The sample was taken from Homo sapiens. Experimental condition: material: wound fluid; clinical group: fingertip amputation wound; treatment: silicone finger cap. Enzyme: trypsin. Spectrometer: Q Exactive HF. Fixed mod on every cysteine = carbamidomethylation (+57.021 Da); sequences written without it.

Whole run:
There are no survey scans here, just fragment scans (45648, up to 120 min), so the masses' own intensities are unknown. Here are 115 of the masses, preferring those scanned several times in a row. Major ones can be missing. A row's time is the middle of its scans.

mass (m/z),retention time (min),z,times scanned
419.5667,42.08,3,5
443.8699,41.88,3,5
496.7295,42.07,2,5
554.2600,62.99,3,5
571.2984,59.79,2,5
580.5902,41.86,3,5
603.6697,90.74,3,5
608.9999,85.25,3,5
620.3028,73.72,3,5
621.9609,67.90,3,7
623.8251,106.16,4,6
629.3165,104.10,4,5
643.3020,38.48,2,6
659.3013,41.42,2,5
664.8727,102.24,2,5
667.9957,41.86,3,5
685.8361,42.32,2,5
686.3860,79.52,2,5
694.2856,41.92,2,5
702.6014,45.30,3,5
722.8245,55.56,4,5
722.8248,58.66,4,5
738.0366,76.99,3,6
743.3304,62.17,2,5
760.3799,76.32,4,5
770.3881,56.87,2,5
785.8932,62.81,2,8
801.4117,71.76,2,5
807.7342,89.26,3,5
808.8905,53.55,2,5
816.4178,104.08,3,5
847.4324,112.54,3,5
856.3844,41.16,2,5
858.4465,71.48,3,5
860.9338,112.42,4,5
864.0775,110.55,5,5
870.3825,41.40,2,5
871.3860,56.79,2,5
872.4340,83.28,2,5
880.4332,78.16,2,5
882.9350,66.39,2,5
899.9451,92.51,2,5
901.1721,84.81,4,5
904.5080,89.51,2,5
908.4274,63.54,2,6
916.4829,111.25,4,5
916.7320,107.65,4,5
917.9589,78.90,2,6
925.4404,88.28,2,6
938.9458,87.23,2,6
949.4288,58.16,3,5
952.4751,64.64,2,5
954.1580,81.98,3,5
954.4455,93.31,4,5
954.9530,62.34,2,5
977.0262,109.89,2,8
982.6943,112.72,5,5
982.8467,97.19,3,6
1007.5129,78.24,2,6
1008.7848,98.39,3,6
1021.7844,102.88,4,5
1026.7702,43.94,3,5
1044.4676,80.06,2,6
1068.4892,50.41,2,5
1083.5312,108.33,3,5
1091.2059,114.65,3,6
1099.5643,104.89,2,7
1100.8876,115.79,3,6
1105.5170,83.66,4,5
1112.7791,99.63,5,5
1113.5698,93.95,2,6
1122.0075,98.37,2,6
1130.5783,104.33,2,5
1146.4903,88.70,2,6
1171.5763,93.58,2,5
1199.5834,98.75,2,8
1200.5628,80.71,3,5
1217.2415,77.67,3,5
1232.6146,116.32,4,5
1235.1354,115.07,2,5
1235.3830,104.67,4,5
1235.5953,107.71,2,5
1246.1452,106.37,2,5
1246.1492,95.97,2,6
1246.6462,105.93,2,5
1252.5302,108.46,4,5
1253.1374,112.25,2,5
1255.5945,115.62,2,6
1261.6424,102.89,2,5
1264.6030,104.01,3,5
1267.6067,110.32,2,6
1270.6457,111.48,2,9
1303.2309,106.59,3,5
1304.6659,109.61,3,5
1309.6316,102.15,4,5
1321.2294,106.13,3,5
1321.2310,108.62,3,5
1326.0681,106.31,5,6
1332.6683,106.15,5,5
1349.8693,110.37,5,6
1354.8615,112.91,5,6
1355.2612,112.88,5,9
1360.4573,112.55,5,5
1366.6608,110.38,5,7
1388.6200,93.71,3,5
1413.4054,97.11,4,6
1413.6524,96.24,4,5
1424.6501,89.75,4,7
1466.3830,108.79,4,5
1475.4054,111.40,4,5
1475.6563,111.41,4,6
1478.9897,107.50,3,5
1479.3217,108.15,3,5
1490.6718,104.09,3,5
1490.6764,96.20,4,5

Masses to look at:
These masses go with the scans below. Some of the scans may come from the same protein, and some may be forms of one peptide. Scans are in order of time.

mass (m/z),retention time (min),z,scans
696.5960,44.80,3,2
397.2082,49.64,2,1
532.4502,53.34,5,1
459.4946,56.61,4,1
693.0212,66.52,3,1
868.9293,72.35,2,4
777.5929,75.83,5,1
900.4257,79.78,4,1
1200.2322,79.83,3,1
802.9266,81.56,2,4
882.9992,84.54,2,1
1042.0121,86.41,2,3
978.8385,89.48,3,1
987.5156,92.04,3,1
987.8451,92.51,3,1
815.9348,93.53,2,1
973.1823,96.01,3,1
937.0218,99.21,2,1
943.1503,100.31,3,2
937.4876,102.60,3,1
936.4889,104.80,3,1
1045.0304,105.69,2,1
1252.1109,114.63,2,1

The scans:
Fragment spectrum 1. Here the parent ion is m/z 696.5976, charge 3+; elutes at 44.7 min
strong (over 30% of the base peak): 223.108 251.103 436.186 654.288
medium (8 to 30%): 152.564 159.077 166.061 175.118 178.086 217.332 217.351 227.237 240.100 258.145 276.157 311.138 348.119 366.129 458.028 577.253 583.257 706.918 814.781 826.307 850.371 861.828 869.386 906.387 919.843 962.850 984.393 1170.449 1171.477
Suggested sequence: YSDASD(-h2o)CHGEDSQAFCEK
Match confidence: 0.35
Could also be: YSDAS(-h2o)DCHGEDSQAFCEK (confidence 0.20); YSDASDCHGE(-h2o)DSQAFCEK (confidence 0.20); YSDASDCHGED(-h2o)SQAFCEK (confidence 0.10)
The site of the modification is ambiguous.
Protein: Alpha-2-macroglobulin (A2M, P01023)
What each peak is for the leading candidate: y2 = 276.157; y3 = 436.186; y4 = 583.257; y5 = 654.288; y7 = 869.386; y8 = 984.393; y14++ = 826.307; y15++ = 861.828; y17++ = 962.850; b2 = 251.103; b3 = 366.129; y2-H2O = 258.145; b3-H2O = 348.119; a2 = 223.108; int(AS) = 159.077

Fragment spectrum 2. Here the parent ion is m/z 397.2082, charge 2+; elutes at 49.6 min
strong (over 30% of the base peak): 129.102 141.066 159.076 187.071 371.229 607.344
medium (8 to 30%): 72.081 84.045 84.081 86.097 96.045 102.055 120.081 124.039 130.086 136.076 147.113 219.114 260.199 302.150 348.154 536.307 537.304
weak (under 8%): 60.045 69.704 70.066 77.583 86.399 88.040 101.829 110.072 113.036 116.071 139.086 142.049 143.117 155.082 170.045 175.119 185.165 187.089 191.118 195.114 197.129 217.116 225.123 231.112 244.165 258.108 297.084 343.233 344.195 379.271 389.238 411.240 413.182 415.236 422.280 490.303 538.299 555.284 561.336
Suggested sequence: GEAFT(fo)LK
Match confidence: 0.90
Could also be: none in contention
Protein: Alpha-2-macroglobulin (A2M, P01023)
What each peak is: y1 = 147.113; y2 = 260.199; y3 = 389.238; y4 = 536.307; y5 = 607.344; b2 = 187.071; b3 = 258.108; y1-H2O = 129.102; y1-NH3 = 130.086; y3-H2O = 371.229; a2 = 159.076; int(AF-CO) = 191.118; int(AF) = 219.114; int(EAF) = 348.154; imm E-H2O = 84.045; imm K-NH3 = 84.081; imm L/I = 86.097; imm E = 102.055; imm F = 120.081

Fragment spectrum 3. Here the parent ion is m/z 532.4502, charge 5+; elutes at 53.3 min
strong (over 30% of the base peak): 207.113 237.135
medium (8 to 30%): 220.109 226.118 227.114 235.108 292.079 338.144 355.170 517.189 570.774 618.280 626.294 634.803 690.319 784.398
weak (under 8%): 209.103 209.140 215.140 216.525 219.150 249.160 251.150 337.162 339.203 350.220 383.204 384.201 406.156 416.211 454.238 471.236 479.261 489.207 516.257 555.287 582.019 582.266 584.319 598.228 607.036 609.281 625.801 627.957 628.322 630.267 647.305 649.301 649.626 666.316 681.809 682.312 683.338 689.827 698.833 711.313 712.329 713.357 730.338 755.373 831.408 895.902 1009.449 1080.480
Suggested sequence: SFVHLEPM(ox)SHELPCGHTQTVQAH
Match confidence: 0.90
Could also be: none in contention
Protein: Alpha-2-macroglobulin (A2M, P01023)
What each peak is: y2 = 227.114; y3 = 355.170; y4 = 454.238; y5 = 555.287; y6 = 683.338; y7 = 784.398; y11++ = 618.280; y17+++ = 649.301; b2 = 235.108; b4 = 471.236; b5 = 584.319; b6 = 713.357; b12++ = 712.329; y2-H2O = 209.103; y3-H2O = 337.162; y3-NH3 = 338.144; y6-NH3 = 666.316; y11-H2O++ = 609.281; y13-H2O++ = 730.338; b10-H2O++ = 582.266; a2 = 207.113; int(VH-CO) = 209.140; int(VH) = 237.135; int(HL) = 251.150; int(VHL) = 350.220; int(FVH) = 384.201; int(VHLE) = 479.261; int(PM(ox)SHE) = 598.228; int(PM(ox)SHEL) = 711.313

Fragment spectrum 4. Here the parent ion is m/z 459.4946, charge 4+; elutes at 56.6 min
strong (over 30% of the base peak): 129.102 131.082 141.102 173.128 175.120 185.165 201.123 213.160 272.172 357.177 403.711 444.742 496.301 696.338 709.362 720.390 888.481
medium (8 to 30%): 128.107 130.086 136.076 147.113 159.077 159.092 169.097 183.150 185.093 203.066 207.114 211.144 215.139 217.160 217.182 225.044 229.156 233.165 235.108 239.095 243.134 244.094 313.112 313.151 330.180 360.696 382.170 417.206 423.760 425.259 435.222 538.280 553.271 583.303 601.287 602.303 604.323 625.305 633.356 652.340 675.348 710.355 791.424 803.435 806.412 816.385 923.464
Suggested sequence: LSFSPSQSLPASHAHLR
Match confidence: 0.99
Could also be: none in contention
Protein: Alpha-2-macroglobulin (A2M, P01023)
What each peak is: y1 = 175.120; y3 = 425.259; y4 = 496.301; y5 = 633.356; y6 = 720.390; y6++ = 360.696; y7 = 791.424; y8 = 888.481; y8++ = 444.742; y12++ = 652.340; b2 = 201.123; b4 = 435.222; b3-H2O = 330.180; b4-H2O = 417.206; b6-H2O = 601.287; b8-H2O = 816.385; a2 = 173.128; int(PSQ) = 313.151

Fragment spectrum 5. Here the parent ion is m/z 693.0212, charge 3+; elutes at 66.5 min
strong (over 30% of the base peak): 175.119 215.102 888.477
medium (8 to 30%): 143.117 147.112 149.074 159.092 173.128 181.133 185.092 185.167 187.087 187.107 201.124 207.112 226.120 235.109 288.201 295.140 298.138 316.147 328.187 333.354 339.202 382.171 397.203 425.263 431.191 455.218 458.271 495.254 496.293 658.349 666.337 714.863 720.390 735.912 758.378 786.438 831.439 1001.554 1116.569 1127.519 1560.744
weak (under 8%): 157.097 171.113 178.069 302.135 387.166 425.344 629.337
Compared with scan 4, this peptide measures about 242.09 Da heavier. The peaks in common include scan 4's y1, y3, y4, y6 and y8.
Suggested sequence: VDLSFSPSQS(fo)LPASHAHLR
Match confidence: 0.75
Could also be: VDLSFSPS(fo)QSLPASHAHLR (confidence 0.15)
The site of the modification is ambiguous.
Protein: Alpha-2-macroglobulin (A2M, P01023)
What each peak is for the leading candidate: y1 = 175.119; y2 = 288.201; y3 = 425.263; y4 = 496.293; y6 = 720.390; y8 = 888.477; y9 = 1001.554; y10 = 1116.569; y12++ = 666.337; y13++ = 714.863; y14++ = 758.378; b2 = 215.102; b3 = 328.187; b4-H2O = 397.203; a2 = 187.107; int(SP-CO) = 157.097; int(LS-CO) = 173.128; int(SP) = 185.092; int(LS) = 201.124; int(SF-CO) = 207.112; int(SF) = 235.109; int(DLS-H2O) = 298.138; int(DLS) = 316.147

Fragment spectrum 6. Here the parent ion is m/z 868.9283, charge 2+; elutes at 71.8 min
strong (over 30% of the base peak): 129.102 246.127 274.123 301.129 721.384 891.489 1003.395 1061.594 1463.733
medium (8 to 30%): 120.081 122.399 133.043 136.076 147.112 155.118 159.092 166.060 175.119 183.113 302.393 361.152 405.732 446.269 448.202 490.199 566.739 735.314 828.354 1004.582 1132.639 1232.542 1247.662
Suggested sequence: CLSEDAGLGISSTASLR
Match confidence: 0.99
Could also be: none in contention
Protein: Alpha-2-macroglobulin (A2M, P01023) (or a close relative)
What each peak is: y1 = 175.119; y4 = 446.269; y7 = 721.384; y9 = 891.489; y10 = 1004.582; y11 = 1061.594; y12 = 1132.639; y13 = 1247.662; y15 = 1463.733; b2 = 274.123; b3 = 361.152; b4 = 490.199; b8-H2O = 828.354; a1 = 133.043; a2 = 246.127

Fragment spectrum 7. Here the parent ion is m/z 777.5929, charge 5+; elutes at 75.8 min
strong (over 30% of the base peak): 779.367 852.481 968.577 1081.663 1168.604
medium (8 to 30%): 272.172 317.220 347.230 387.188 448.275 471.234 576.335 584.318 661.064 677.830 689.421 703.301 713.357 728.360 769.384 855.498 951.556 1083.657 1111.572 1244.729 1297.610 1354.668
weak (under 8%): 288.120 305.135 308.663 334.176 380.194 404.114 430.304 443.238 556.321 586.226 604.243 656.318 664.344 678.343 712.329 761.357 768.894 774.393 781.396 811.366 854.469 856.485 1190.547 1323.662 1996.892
Suggested sequence: SFVHLEPM(ox)SHELPCGHTQTVQAHYILN(-nh3)GGTLLGLK
Match confidence: 0.30
Could also be: none in contention
Protein: Alpha-2-macroglobulin (A2M, P01023), if the peptide is right
What each peak is: y3 = 317.220; y4 = 430.304; y9 = 855.498; y10 = 968.577; y11 = 1081.663; y12 = 1244.729; b3 = 334.176; b4 = 471.234; b5 = 584.318; b6 = 713.357; b12++ = 712.329; b21+++ = 811.366; y10-NH3 = 951.556; a4 = 443.238; a5 = 556.321; int(HLE) = 380.194

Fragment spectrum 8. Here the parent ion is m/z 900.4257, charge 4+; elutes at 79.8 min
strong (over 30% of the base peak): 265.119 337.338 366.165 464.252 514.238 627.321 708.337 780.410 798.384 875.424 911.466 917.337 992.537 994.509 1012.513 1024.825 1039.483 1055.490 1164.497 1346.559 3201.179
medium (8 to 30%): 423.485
Suggested sequence: HNVYINGITYTPVSSTNEKDM(ox)YSFLEDM(ox)GLK
Match confidence: 0.90
Could also be: none in contention
Protein: Alpha-2-macroglobulin (A2M, P01023)
What each peak is: y4 = 464.252; y9 = 1055.490; b4 = 514.238; b5 = 627.321; b7 = 798.384; b8 = 911.466; b9 = 1012.513; b9-H2O = 994.509; int(TYT) = 366.165

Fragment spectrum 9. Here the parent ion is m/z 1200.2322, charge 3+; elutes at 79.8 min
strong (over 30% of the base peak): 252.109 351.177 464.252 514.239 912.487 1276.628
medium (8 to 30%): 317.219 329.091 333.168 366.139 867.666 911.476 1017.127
Same neutral mass as scan 8, in a different charge state and at about the same time. Shared peaks include that scan's b4, b8 and y4.
Suggested sequence: HNVYINGITYTPVSSTNEKDM(ox)YSFLEDM(ox)GLK
Match confidence: 0.60
Could also be: none in contention
Protein: Alpha-2-macroglobulin (A2M, P01023), if the peptide is right
What each peak is: y3 = 317.219; y4 = 464.252; b2 = 252.109; b3 = 351.177; b4 = 514.239; b8 = 911.476; b11 = 1276.628; b3-H2O = 333.168

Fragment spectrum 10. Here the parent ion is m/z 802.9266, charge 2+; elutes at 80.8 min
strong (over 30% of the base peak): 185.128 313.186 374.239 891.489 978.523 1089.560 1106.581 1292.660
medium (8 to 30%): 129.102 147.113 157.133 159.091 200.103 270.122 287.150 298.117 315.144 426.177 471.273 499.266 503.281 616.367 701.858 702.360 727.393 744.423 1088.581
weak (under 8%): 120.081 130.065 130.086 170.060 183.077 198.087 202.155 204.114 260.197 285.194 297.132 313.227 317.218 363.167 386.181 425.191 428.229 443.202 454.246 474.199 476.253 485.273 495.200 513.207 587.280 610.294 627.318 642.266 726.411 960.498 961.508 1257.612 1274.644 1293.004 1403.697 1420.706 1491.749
Suggested sequence: IAQWQSFQLEGGLK
Match confidence: 0.99
Could also be: none in contention
Protein: Alpha-2-macroglobulin (A2M, P01023)
What each peak is: y1 = 147.113; y2 = 260.197; y3 = 317.218; y4 = 374.239; y5 = 503.281; y6 = 616.367; y7 = 744.423; y8 = 891.489; y9 = 978.523; y10 = 1106.581; y11 = 1292.660; y12 = 1420.706; y13 = 1491.749; b2 = 185.128; b3 = 313.186; b4 = 499.266; b5 = 627.318; y1-H2O = 129.102; y1-NH3 = 130.086; y5-H2O = 485.273; y7-H2O = 726.411; y7-NH3 = 727.393; y10-NH3 = 1089.560; y11-H2O = 1274.644; y12-NH3 = 1403.697; y12-H2O++ = 701.858; b5-NH3 = 610.294; a2 = 157.133; a3 = 285.194; a4 = 471.273; int(AQ) = 200.103; int(QW-CO) = 287.150; int(QW) = 315.144; int(QSF) = 363.167; int(AQW) = 386.181; int(QWQ) = 443.202; int(SFQL) = 476.253; imm F = 120.081; imm W = 159.091; y12-H2O++ isotope = 702.360

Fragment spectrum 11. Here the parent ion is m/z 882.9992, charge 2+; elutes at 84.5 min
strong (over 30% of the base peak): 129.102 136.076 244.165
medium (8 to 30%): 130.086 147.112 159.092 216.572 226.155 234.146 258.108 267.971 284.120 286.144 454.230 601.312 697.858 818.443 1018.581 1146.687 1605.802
Suggested sequence: GEAFTLKATVLNYLPK
Match confidence: 0.90
Could also be: none in contention
Protein: Alpha-2-macroglobulin (A2M, P01023)
What each peak is: y1 = 147.112; y2 = 244.165; y10 = 1146.687; b3 = 258.108; b8 = 818.443; y1-H2O = 129.102; y1-NH3 = 130.086; y2-H2O = 226.155; imm Y = 136.076

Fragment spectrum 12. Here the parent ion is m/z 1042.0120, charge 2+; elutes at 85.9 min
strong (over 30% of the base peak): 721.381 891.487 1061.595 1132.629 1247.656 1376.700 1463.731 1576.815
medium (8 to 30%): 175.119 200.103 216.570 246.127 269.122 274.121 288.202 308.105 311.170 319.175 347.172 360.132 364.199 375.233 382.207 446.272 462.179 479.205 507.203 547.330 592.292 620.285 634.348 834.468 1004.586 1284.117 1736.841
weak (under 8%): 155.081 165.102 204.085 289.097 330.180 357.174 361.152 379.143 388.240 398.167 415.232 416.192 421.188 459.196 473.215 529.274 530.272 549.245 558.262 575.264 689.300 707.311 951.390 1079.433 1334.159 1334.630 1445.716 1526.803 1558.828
Against scan 6, the neutral mass is about 346.17 Da heavier. Shared peaks include that scan's y4, y7, y9, y10, y11, y12, y13 and y15. Shifted by that mass: scan 6's b2 to 620.285 (b6 here), b3 to 707.311 (b7 here).
Suggested sequence: AGAFCLSEDAGLGISSTASLR
Match confidence: 0.99
Could also be: none in contention
Protein: Alpha-2-macroglobulin (A2M, P01023) (or a close relative)
What each peak is: y1 = 175.119; y2 = 288.202; y3 = 375.233; y4 = 446.272; y6 = 634.348; y7 = 721.381; y8 = 834.468; y9 = 891.487; y10 = 1004.586; y11 = 1061.595; y12 = 1132.629; y13 = 1247.656; y14 = 1376.700; y15 = 1463.731; y16 = 1576.815; y17 = 1736.841; b3 = 200.103; b4 = 347.172; b5 = 507.203; b6 = 620.285; b7 = 707.311; b9 = 951.390; b11 = 1079.433; y15-H2O = 1445.716; b7-H2O = 689.300; a4 = 319.175; a5 = 479.205; a6 = 592.292; int(CL-CO) = 246.127; int(CL) = 274.121; int(FC) = 308.105; int(DAGL) = 357.174; int(CLS) = 361.152; int(AFC) = 379.143; int(FCL) = 421.188

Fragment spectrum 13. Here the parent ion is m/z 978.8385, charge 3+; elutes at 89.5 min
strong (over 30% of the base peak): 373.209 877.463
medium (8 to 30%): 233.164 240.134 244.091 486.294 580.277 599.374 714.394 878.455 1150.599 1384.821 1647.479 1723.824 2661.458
Suggested sequence: AVDQSVLLM(ox)KPDAELSASSVYN(deam)LLPEK
Match confidence: 0.55
Could also be: none in contention
Protein: Alpha-2-macroglobulin (A2M, P01023), if the peptide is right
What each peak is: y3 = 373.209; y4 = 486.294; y5 = 599.374; y6 = 714.394; y7 = 877.463; y10 = 1150.599; int(DQ) = 244.091

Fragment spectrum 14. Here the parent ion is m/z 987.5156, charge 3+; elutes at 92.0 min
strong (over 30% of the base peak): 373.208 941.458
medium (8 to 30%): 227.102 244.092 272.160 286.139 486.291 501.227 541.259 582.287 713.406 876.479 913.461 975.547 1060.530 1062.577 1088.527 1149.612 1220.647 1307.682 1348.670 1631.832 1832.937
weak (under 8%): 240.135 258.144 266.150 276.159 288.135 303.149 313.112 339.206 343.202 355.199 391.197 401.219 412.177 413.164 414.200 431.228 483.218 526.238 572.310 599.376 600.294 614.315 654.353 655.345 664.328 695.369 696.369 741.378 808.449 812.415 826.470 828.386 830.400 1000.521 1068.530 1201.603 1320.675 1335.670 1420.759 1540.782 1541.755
Suggested sequence: AVDQSVLLMK(carb)PDAELSASSVYNLLPEK
Match confidence: 0.90
Could also be: none in contention
Protein: Alpha-2-macroglobulin (A2M, P01023)
What each peak is: y2 = 276.159; y3 = 373.208; y4 = 486.291; y5 = 599.376; y6 = 713.406; y7 = 876.479; y8 = 975.547; y9 = 1062.577; y10 = 1149.612; y11 = 1220.647; y12 = 1307.682; y12++ = 654.353; y13 = 1420.759; y17 = 1832.937; b3 = 286.139; b4 = 414.200; b5 = 501.227; b6 = 600.294; b8 = 826.470; b14 = 1540.782; y3-H2O = 355.199; b5-H2O = 483.218; b6-H2O = 582.287; b7-H2O = 695.369; b7-NH3 = 696.369; b8-H2O = 808.449; b18-NH3++ = 941.458; a3 = 258.144; int(PE) = 227.102; int(DQ) = 244.092; int(LSA) = 272.160; int(MK(carb)) = 303.149; int(YNL) = 391.197; int(PDAE) = 413.164

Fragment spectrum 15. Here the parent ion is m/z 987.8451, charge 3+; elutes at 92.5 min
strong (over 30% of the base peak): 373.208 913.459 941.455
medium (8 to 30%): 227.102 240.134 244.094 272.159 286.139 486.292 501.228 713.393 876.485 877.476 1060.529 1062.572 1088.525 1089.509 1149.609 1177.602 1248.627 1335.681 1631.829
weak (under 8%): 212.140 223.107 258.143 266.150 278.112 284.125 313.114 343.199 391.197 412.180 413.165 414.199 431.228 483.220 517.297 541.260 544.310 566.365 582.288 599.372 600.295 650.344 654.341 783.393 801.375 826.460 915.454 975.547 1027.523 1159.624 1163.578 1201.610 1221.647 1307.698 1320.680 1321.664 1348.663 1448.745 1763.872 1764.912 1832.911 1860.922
Relative to scan 14, the neutral mass is about 0.99 Da heavier. The peaks in common include scan 14's b6, b8, y3, y4, y5, y7, y8 and y9.
Suggested sequence: AVDQSVLLM(ox)KPDAELSAS(fo)SVYNLLPEK
Match confidence: 0.60
Could also be: AVDQSVLLM(ox)KPDAELS(fo)ASSVYNLLPEK (confidence 0.20); AVDQSVLLM(ox)KPDAELSASS(fo)VYNLLPEK (confidence 0.05)
The site of the modification is ambiguous.
Protein: Alpha-2-macroglobulin (A2M, P01023)
What each peak is for the leading candidate: y3 = 373.208; y4 = 486.292; y5 = 599.372; y7 = 876.485; y8 = 975.547; y9 = 1062.572; y10 = 1177.602; y11 = 1248.627; y12 = 1335.681; y13 = 1448.745; y16 = 1763.872; y17 = 1860.922; b3 = 286.139; b4 = 414.199; b5 = 501.228; b6 = 600.295; b7 = 713.393; b8 = 826.460; y15-NH3 = 1631.829; b5-H2O = 483.220; b6-H2O = 582.288; b18-H2O++ = 941.455; a3 = 258.143; int(PE) = 227.102; int(DQ) = 244.094; int(LSA) = 272.159; int(YN) = 278.112; int(PDA) = 284.125; int(YNL) = 391.197; int(PDAE) = 413.165

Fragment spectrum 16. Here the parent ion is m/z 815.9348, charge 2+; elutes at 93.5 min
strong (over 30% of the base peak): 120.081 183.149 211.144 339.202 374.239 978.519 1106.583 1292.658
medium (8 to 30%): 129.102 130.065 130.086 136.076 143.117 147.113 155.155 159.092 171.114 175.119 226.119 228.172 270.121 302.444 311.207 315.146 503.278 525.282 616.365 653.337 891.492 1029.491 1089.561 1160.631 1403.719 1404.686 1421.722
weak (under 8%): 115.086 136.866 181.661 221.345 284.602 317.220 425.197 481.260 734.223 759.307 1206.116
Relative to scan 10, the neutral mass is about 26.02 Da heavier. Shared peaks include that scan's y3, y4, y5, y6, y8, y9, y10 and y11. Shifted by that mass: that scan's b2 to 211.144, b3 to 339.202, b4 to 525.282, b5 to 653.337.
Suggested sequence: (+26)-IAQWQSFQLEGGLK
Match confidence: 0.85
Could also be: none in contention
Protein: Alpha-2-macroglobulin (A2M, P01023)
What each peak is: y1 = 147.113; y3 = 317.220; y4 = 374.239; y5 = 503.278; y6 = 616.365; y8 = 891.492; y9 = 978.519; y10 = 1106.583; y11 = 1292.658; b2 = 211.144; b3 = 339.202; b4 = 525.282; b5 = 653.337; y1-H2O = 129.102; y1-NH3 = 130.086; y10-NH3 = 1089.561; a2 = 183.149; a3 = 311.207; int(GL-CO) = 143.117; int(GL) = 171.114; int(QW) = 315.146; imm F = 120.081; imm W = 159.092

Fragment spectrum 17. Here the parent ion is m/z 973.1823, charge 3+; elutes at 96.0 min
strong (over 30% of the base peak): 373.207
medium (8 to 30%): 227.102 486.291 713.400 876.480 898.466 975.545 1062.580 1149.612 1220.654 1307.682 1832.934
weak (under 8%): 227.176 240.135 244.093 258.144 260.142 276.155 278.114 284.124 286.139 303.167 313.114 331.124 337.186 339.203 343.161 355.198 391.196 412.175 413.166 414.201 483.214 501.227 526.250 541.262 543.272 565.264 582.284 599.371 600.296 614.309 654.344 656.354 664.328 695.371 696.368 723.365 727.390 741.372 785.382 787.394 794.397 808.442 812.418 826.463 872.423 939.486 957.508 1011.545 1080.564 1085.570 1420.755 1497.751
Relative to scan 14, the neutral mass is about 43.00 Da lighter. The peaks in common include that scan's y8, y9, y10, y11, y12, y12++, y13 and y17. Moved by the same mass: that scan's b14 to 1497.751.
Suggested sequence: AVDQSVLLMKPDAELSASSVYNLLPEK
Match confidence: 0.99
Could also be: none in contention
Protein: Alpha-2-macroglobulin (A2M, P01023)
What each peak is: y2 = 276.155; y3 = 373.207; y4 = 486.291; y5 = 599.371; y7 = 876.480; y8 = 975.545; y9 = 1062.580; y10 = 1149.612; y11 = 1220.654; y12 = 1307.682; y12++ = 654.344; y13 = 1420.755; y17 = 1832.934; b3 = 286.139; b4 = 414.201; b5 = 501.227; b6 = 600.296; b8 = 826.463; b9 = 957.508; b14 = 1497.751; y3-H2O = 355.198; b5-H2O = 483.214; b6-H2O = 582.284; b7-H2O = 695.371; b9-H2O = 939.486; a3 = 258.144; int(PE) = 227.102; int(LL) = 227.176; int(DQ) = 244.093; int(MK) = 260.142; int(YN) = 278.114; int(PDA) = 284.124; int(DQS-H2O) = 313.114; int(DQS) = 331.124; int(VDQ) = 343.161; int(YNL) = 391.196; int(PDAE) = 413.166; int(PDAEL) = 526.250

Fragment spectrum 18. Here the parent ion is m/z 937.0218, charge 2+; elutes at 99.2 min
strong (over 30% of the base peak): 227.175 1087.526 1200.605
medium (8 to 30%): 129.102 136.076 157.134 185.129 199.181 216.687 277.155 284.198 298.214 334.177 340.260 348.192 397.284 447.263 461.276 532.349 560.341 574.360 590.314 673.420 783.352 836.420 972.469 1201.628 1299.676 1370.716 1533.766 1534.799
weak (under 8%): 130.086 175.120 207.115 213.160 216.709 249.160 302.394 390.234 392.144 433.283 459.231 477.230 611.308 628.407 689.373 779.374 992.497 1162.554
Suggested sequence: LLIYAVLPT(fo)GDVIGDSAK
Match confidence: 0.85
Could also be: none in contention
Protein: Alpha-2-macroglobulin (A2M, P01023)
What each peak is: y5 = 477.230; y6 = 590.314; y11 = 1087.526; y12 = 1200.605; y13 = 1299.676; y14 = 1370.716; y15 = 1533.766; b2 = 227.175; b3 = 340.260; b5 = 574.360; y1-H2O = 129.102; y1-NH3 = 130.086; y10-H2O = 972.469; a2 = 199.181; int(VL) = 213.160; int(IY-CO) = 249.160; int(IY) = 277.155; int(AVL) = 284.198; int(YAV) = 334.177; int(IYA) = 348.192; int(IYAV) = 447.263; int(LIYA) = 461.276; imm Y = 136.076

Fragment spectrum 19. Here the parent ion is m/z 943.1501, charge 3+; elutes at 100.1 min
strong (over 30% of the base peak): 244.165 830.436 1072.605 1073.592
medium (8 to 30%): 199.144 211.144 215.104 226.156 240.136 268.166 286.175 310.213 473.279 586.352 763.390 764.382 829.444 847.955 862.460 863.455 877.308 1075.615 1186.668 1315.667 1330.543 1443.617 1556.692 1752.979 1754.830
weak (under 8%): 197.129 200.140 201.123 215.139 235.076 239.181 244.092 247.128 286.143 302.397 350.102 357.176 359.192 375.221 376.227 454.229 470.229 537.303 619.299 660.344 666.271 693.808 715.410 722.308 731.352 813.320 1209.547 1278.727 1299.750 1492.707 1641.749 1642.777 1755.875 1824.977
Suggested sequence: VVSM(ox)DENFHPLNELIPLVYIQ(deam)DPK
Match confidence: 0.75
Could also be: VVSMDENFH(ox)PLNELIPLVYIQ(deam)DPK (confidence 0.10)
The site of the modification is ambiguous.
Protein: Alpha-2-macroglobulin (A2M, P01023)
What each peak is for the leading candidate: y2 = 244.165; y3 = 359.192; y6 = 764.382; y7 = 863.455; y9 = 1073.592; y9++ = 537.303; y10 = 1186.668; y11 = 1299.750; y15 = 1752.979; b2 = 199.144; b3 = 286.175; b14 = 1641.749; b15 = 1754.830; y2-H2O = 226.156; y4-H2O = 470.229; b3-H2O = 268.166; int(PLV) = 310.213; int(SM(ox)D) = 350.102; int(LNE) = 357.176; int(PLNE) = 454.229; int(PLVY) = 473.279

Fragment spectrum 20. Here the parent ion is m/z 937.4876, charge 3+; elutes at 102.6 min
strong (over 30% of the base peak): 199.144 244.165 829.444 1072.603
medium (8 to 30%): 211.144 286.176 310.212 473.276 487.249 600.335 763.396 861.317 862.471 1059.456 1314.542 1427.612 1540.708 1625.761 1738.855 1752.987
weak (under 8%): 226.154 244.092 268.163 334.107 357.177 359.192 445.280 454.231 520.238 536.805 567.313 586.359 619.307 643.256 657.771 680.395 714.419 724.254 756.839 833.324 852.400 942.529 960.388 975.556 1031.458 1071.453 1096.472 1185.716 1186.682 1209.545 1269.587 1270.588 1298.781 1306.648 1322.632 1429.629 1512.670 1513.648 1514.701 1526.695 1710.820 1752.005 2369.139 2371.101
Suggested sequence: VVSMDENFHPLNELIPLVYIQDPK
Match confidence: 0.99
Could also be: none in contention
Protein: Alpha-2-macroglobulin (A2M, P01023)
What each peak is: y2 = 244.165; y3 = 359.192; y4 = 487.249; y5 = 600.335; y6 = 763.396; y7 = 862.471; y8 = 975.556; y9 = 1072.603; y9++ = 536.805; y11 = 1298.781; y12++ = 714.419; y15 = 1752.005; y22++ = 1306.648; b2 = 199.144; b3 = 286.176; b9 = 1059.456; b11 = 1269.587; b13 = 1512.670; b13++ = 756.839; b14 = 1625.761; b15 = 1738.855; y2-H2O = 226.154; b3-H2O = 268.163; a9 = 1031.458; int(PL) = 211.144; int(EN) = 244.092; int(PLV) = 310.212; int(SMD) = 334.107; int(LNE) = 357.177; int(PLNE) = 454.231; int(PLVY) = 473.276; int(YIQD) = 520.238; int(PLNEL) = 567.313; int(PLVYI) = 586.359; int(PLNELI) = 680.395; b11 isotope = 1270.588

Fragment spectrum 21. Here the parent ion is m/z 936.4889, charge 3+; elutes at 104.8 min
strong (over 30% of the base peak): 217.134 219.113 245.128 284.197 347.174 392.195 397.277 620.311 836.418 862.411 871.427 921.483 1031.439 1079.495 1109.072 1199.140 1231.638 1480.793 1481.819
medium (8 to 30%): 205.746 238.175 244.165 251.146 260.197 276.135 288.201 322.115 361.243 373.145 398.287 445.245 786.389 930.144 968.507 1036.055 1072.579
Suggested sequence: AFQPFFVELTM(ox)PYSVIRGEAFTLK
Match confidence: 0.90
Could also be: none in contention
Protein: Alpha-2-macroglobulin (A2M, P01023)
What each peak is: y2 = 260.197; y3 = 361.243; y13 = 1480.793; y16++ = 921.483; y19++ = 1109.072; b2 = 219.113; b3 = 347.174; int(PFF) = 392.195

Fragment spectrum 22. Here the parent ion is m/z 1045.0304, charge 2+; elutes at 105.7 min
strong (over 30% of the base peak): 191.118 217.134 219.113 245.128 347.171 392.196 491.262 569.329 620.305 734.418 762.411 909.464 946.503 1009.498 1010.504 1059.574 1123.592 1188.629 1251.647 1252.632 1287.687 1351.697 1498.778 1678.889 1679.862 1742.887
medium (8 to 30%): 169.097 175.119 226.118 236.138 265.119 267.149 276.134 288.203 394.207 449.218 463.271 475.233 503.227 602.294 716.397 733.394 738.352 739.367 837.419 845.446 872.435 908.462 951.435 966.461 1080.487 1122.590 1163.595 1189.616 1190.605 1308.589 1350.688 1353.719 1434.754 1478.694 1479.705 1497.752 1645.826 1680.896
Relative to scan 21, the neutral mass is about 718.40 Da lighter. Shared peaks include scan 21's b2 and b3. Shifted by that mass: that scan's y13 to 762.411 (y6 here).
Suggested sequence: AFQPFFVELTM(ox)PYS(fo)VIR
Match confidence: 0.75
Could also be: AFQPFFVELT(fo)M(ox)PYSVIR (confidence 0.10)
The site of the modification is ambiguous.
Protein: Alpha-2-macroglobulin (A2M, P01023) (or a close relative)
What each peak is for the leading candidate: y1 = 175.119; y2 = 288.203; y6 = 762.411; y7 = 909.464; y8 = 1010.504; y9 = 1123.592; y10 = 1252.632; y11 = 1351.697; y12 = 1498.778; y13 = 1645.826; y14 = 1742.887; y16++ = 1009.498; b2 = 219.113; b3 = 347.171; b6 = 738.352; b7 = 837.419; b8 = 966.461; y7-CH4SO = 845.446; y8-CH4SO = 946.503; y10-CH4SO = 1188.629; y11-CH4SO = 1287.687; y12-CH4SO = 1434.754; y14-CH4SO = 1678.889; b10-NH3 = 1163.595; a2 = 191.118; int(PF-CO) = 217.134; int(QP) = 226.118; int(PF) = 245.128; int(FQ) = 276.134; int(PFF) = 392.196; int(PFFV) = 491.262; int(PFFVE) = 620.305; int(PFFVEL) = 733.394

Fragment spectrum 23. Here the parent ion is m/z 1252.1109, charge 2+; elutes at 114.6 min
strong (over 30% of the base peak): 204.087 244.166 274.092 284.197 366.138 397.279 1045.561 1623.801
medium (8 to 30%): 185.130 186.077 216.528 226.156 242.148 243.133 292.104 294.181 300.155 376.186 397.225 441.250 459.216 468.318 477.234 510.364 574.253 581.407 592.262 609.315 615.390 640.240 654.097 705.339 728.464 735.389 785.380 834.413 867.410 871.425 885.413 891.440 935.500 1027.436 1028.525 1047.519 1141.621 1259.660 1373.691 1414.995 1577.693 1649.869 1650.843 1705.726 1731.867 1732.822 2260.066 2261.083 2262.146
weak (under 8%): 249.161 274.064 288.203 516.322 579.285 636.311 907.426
Suggested sequence: (fo)-SLFTDLEAENDVLHCVAFAVPK
Match confidence: 0.25
Could also be: S(fo)LFTDLEAENDVLHCVAFAVPK (confidence 0.15)
The site of the modification is ambiguous.
Protein: Alpha-2-macroglobulin (A2M, P01023), if the peptide is right
What each peak is for the leading candidate: y2 = 244.166; y9 = 1028.525; y10 = 1141.621; y13++ = 735.389; b3 = 376.186; b4 = 477.234; b5 = 592.262; b6 = 705.339; b20 = 2260.066; y2-H2O = 226.156; y16-NH3++ = 891.440; b5-H2O = 574.253; b20 isotope = 2261.083

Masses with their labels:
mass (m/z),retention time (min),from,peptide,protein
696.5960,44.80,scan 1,YSDASD(-h2o)CHGEDSQAFCEK (site uncertain),A2M
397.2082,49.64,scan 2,GEAFT(fo)LK,A2M
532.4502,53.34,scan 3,SFVHLEPM(ox)SHELPCGHTQTVQAH,A2M
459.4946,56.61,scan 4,LSFSPSQSLPASHAHLR,A2M
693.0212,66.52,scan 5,VDLSFSPSQS(fo)LPASHAHLR (site uncertain),A2M
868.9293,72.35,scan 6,CLSEDAGLGISSTASLR,A2M (or a close relative)
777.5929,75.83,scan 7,SFVHLEPM(ox)SHELPCGHTQTVQAHYILN(-nh3)GGTLLGLK (only a guess),"A2M, if the peptide is right"
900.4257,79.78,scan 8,HNVYINGITYTPVSSTNEKDM(ox)YSFLEDM(ox)GLK,A2M
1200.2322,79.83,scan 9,HNVYINGITYTPVSSTNEKDM(ox)YSFLEDM(ox)GLK (uncertain),"A2M, if the peptide is right"
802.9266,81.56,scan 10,IAQWQSFQLEGGLK,A2M
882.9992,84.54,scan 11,GEAFTLKATVLNYLPK,A2M
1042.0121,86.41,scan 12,AGAFCLSEDAGLGISSTASLR,A2M (or a close relative)
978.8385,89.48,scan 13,AVDQSVLLM(ox)KPDAELSASSVYN(deam)LLPEK (uncertain),"A2M, if the peptide is right"
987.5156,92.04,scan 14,AVDQSVLLMK(carb)PDAELSASSVYNLLPEK,A2M
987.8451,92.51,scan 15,AVDQSVLLM(ox)KPDAELSAS(fo)SVYNLLPEK (site uncertain),A2M
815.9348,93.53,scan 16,(+26)-IAQWQSFQLEGGLK,A2M
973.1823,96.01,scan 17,AVDQSVLLMKPDAELSASSVYNLLPEK,A2M
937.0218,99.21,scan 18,LLIYAVLPT(fo)GDVIGDSAK,A2M
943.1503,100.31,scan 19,VVSM(ox)DENFHPLNELIPLVYIQ(deam)DPK (site uncertain),A2M
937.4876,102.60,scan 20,VVSMDENFHPLNELIPLVYIQDPK,A2M
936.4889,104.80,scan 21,AFQPFFVELTM(ox)PYSVIRGEAFTLK,A2M
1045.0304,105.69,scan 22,AFQPFFVELTM(ox)PYS(fo)VIR (site uncertain),A2M (or a close relative)
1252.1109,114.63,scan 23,(fo)-SLFTDLEAENDVLHCVAFAVPK (only a guess),"A2M, if the peptide is right"

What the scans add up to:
- Scans 1, 2, 3, 4, 5, 6, 8, 10, 11, 12, 14, 15, 16, 17, 18, 19, 20, 21 and 22: 15 peptides of Alpha-2-macroglobulin (A2M, P01023). These scans cover residues 148-171, 175-188, 272-289, 457-479, 540-557, 568-586, 599-625, 646-676 and 767-820 of its 1474 residues. 3 of the peptides could also come from a close relative. Scans 7, 9, 13 and 23 may belong here too.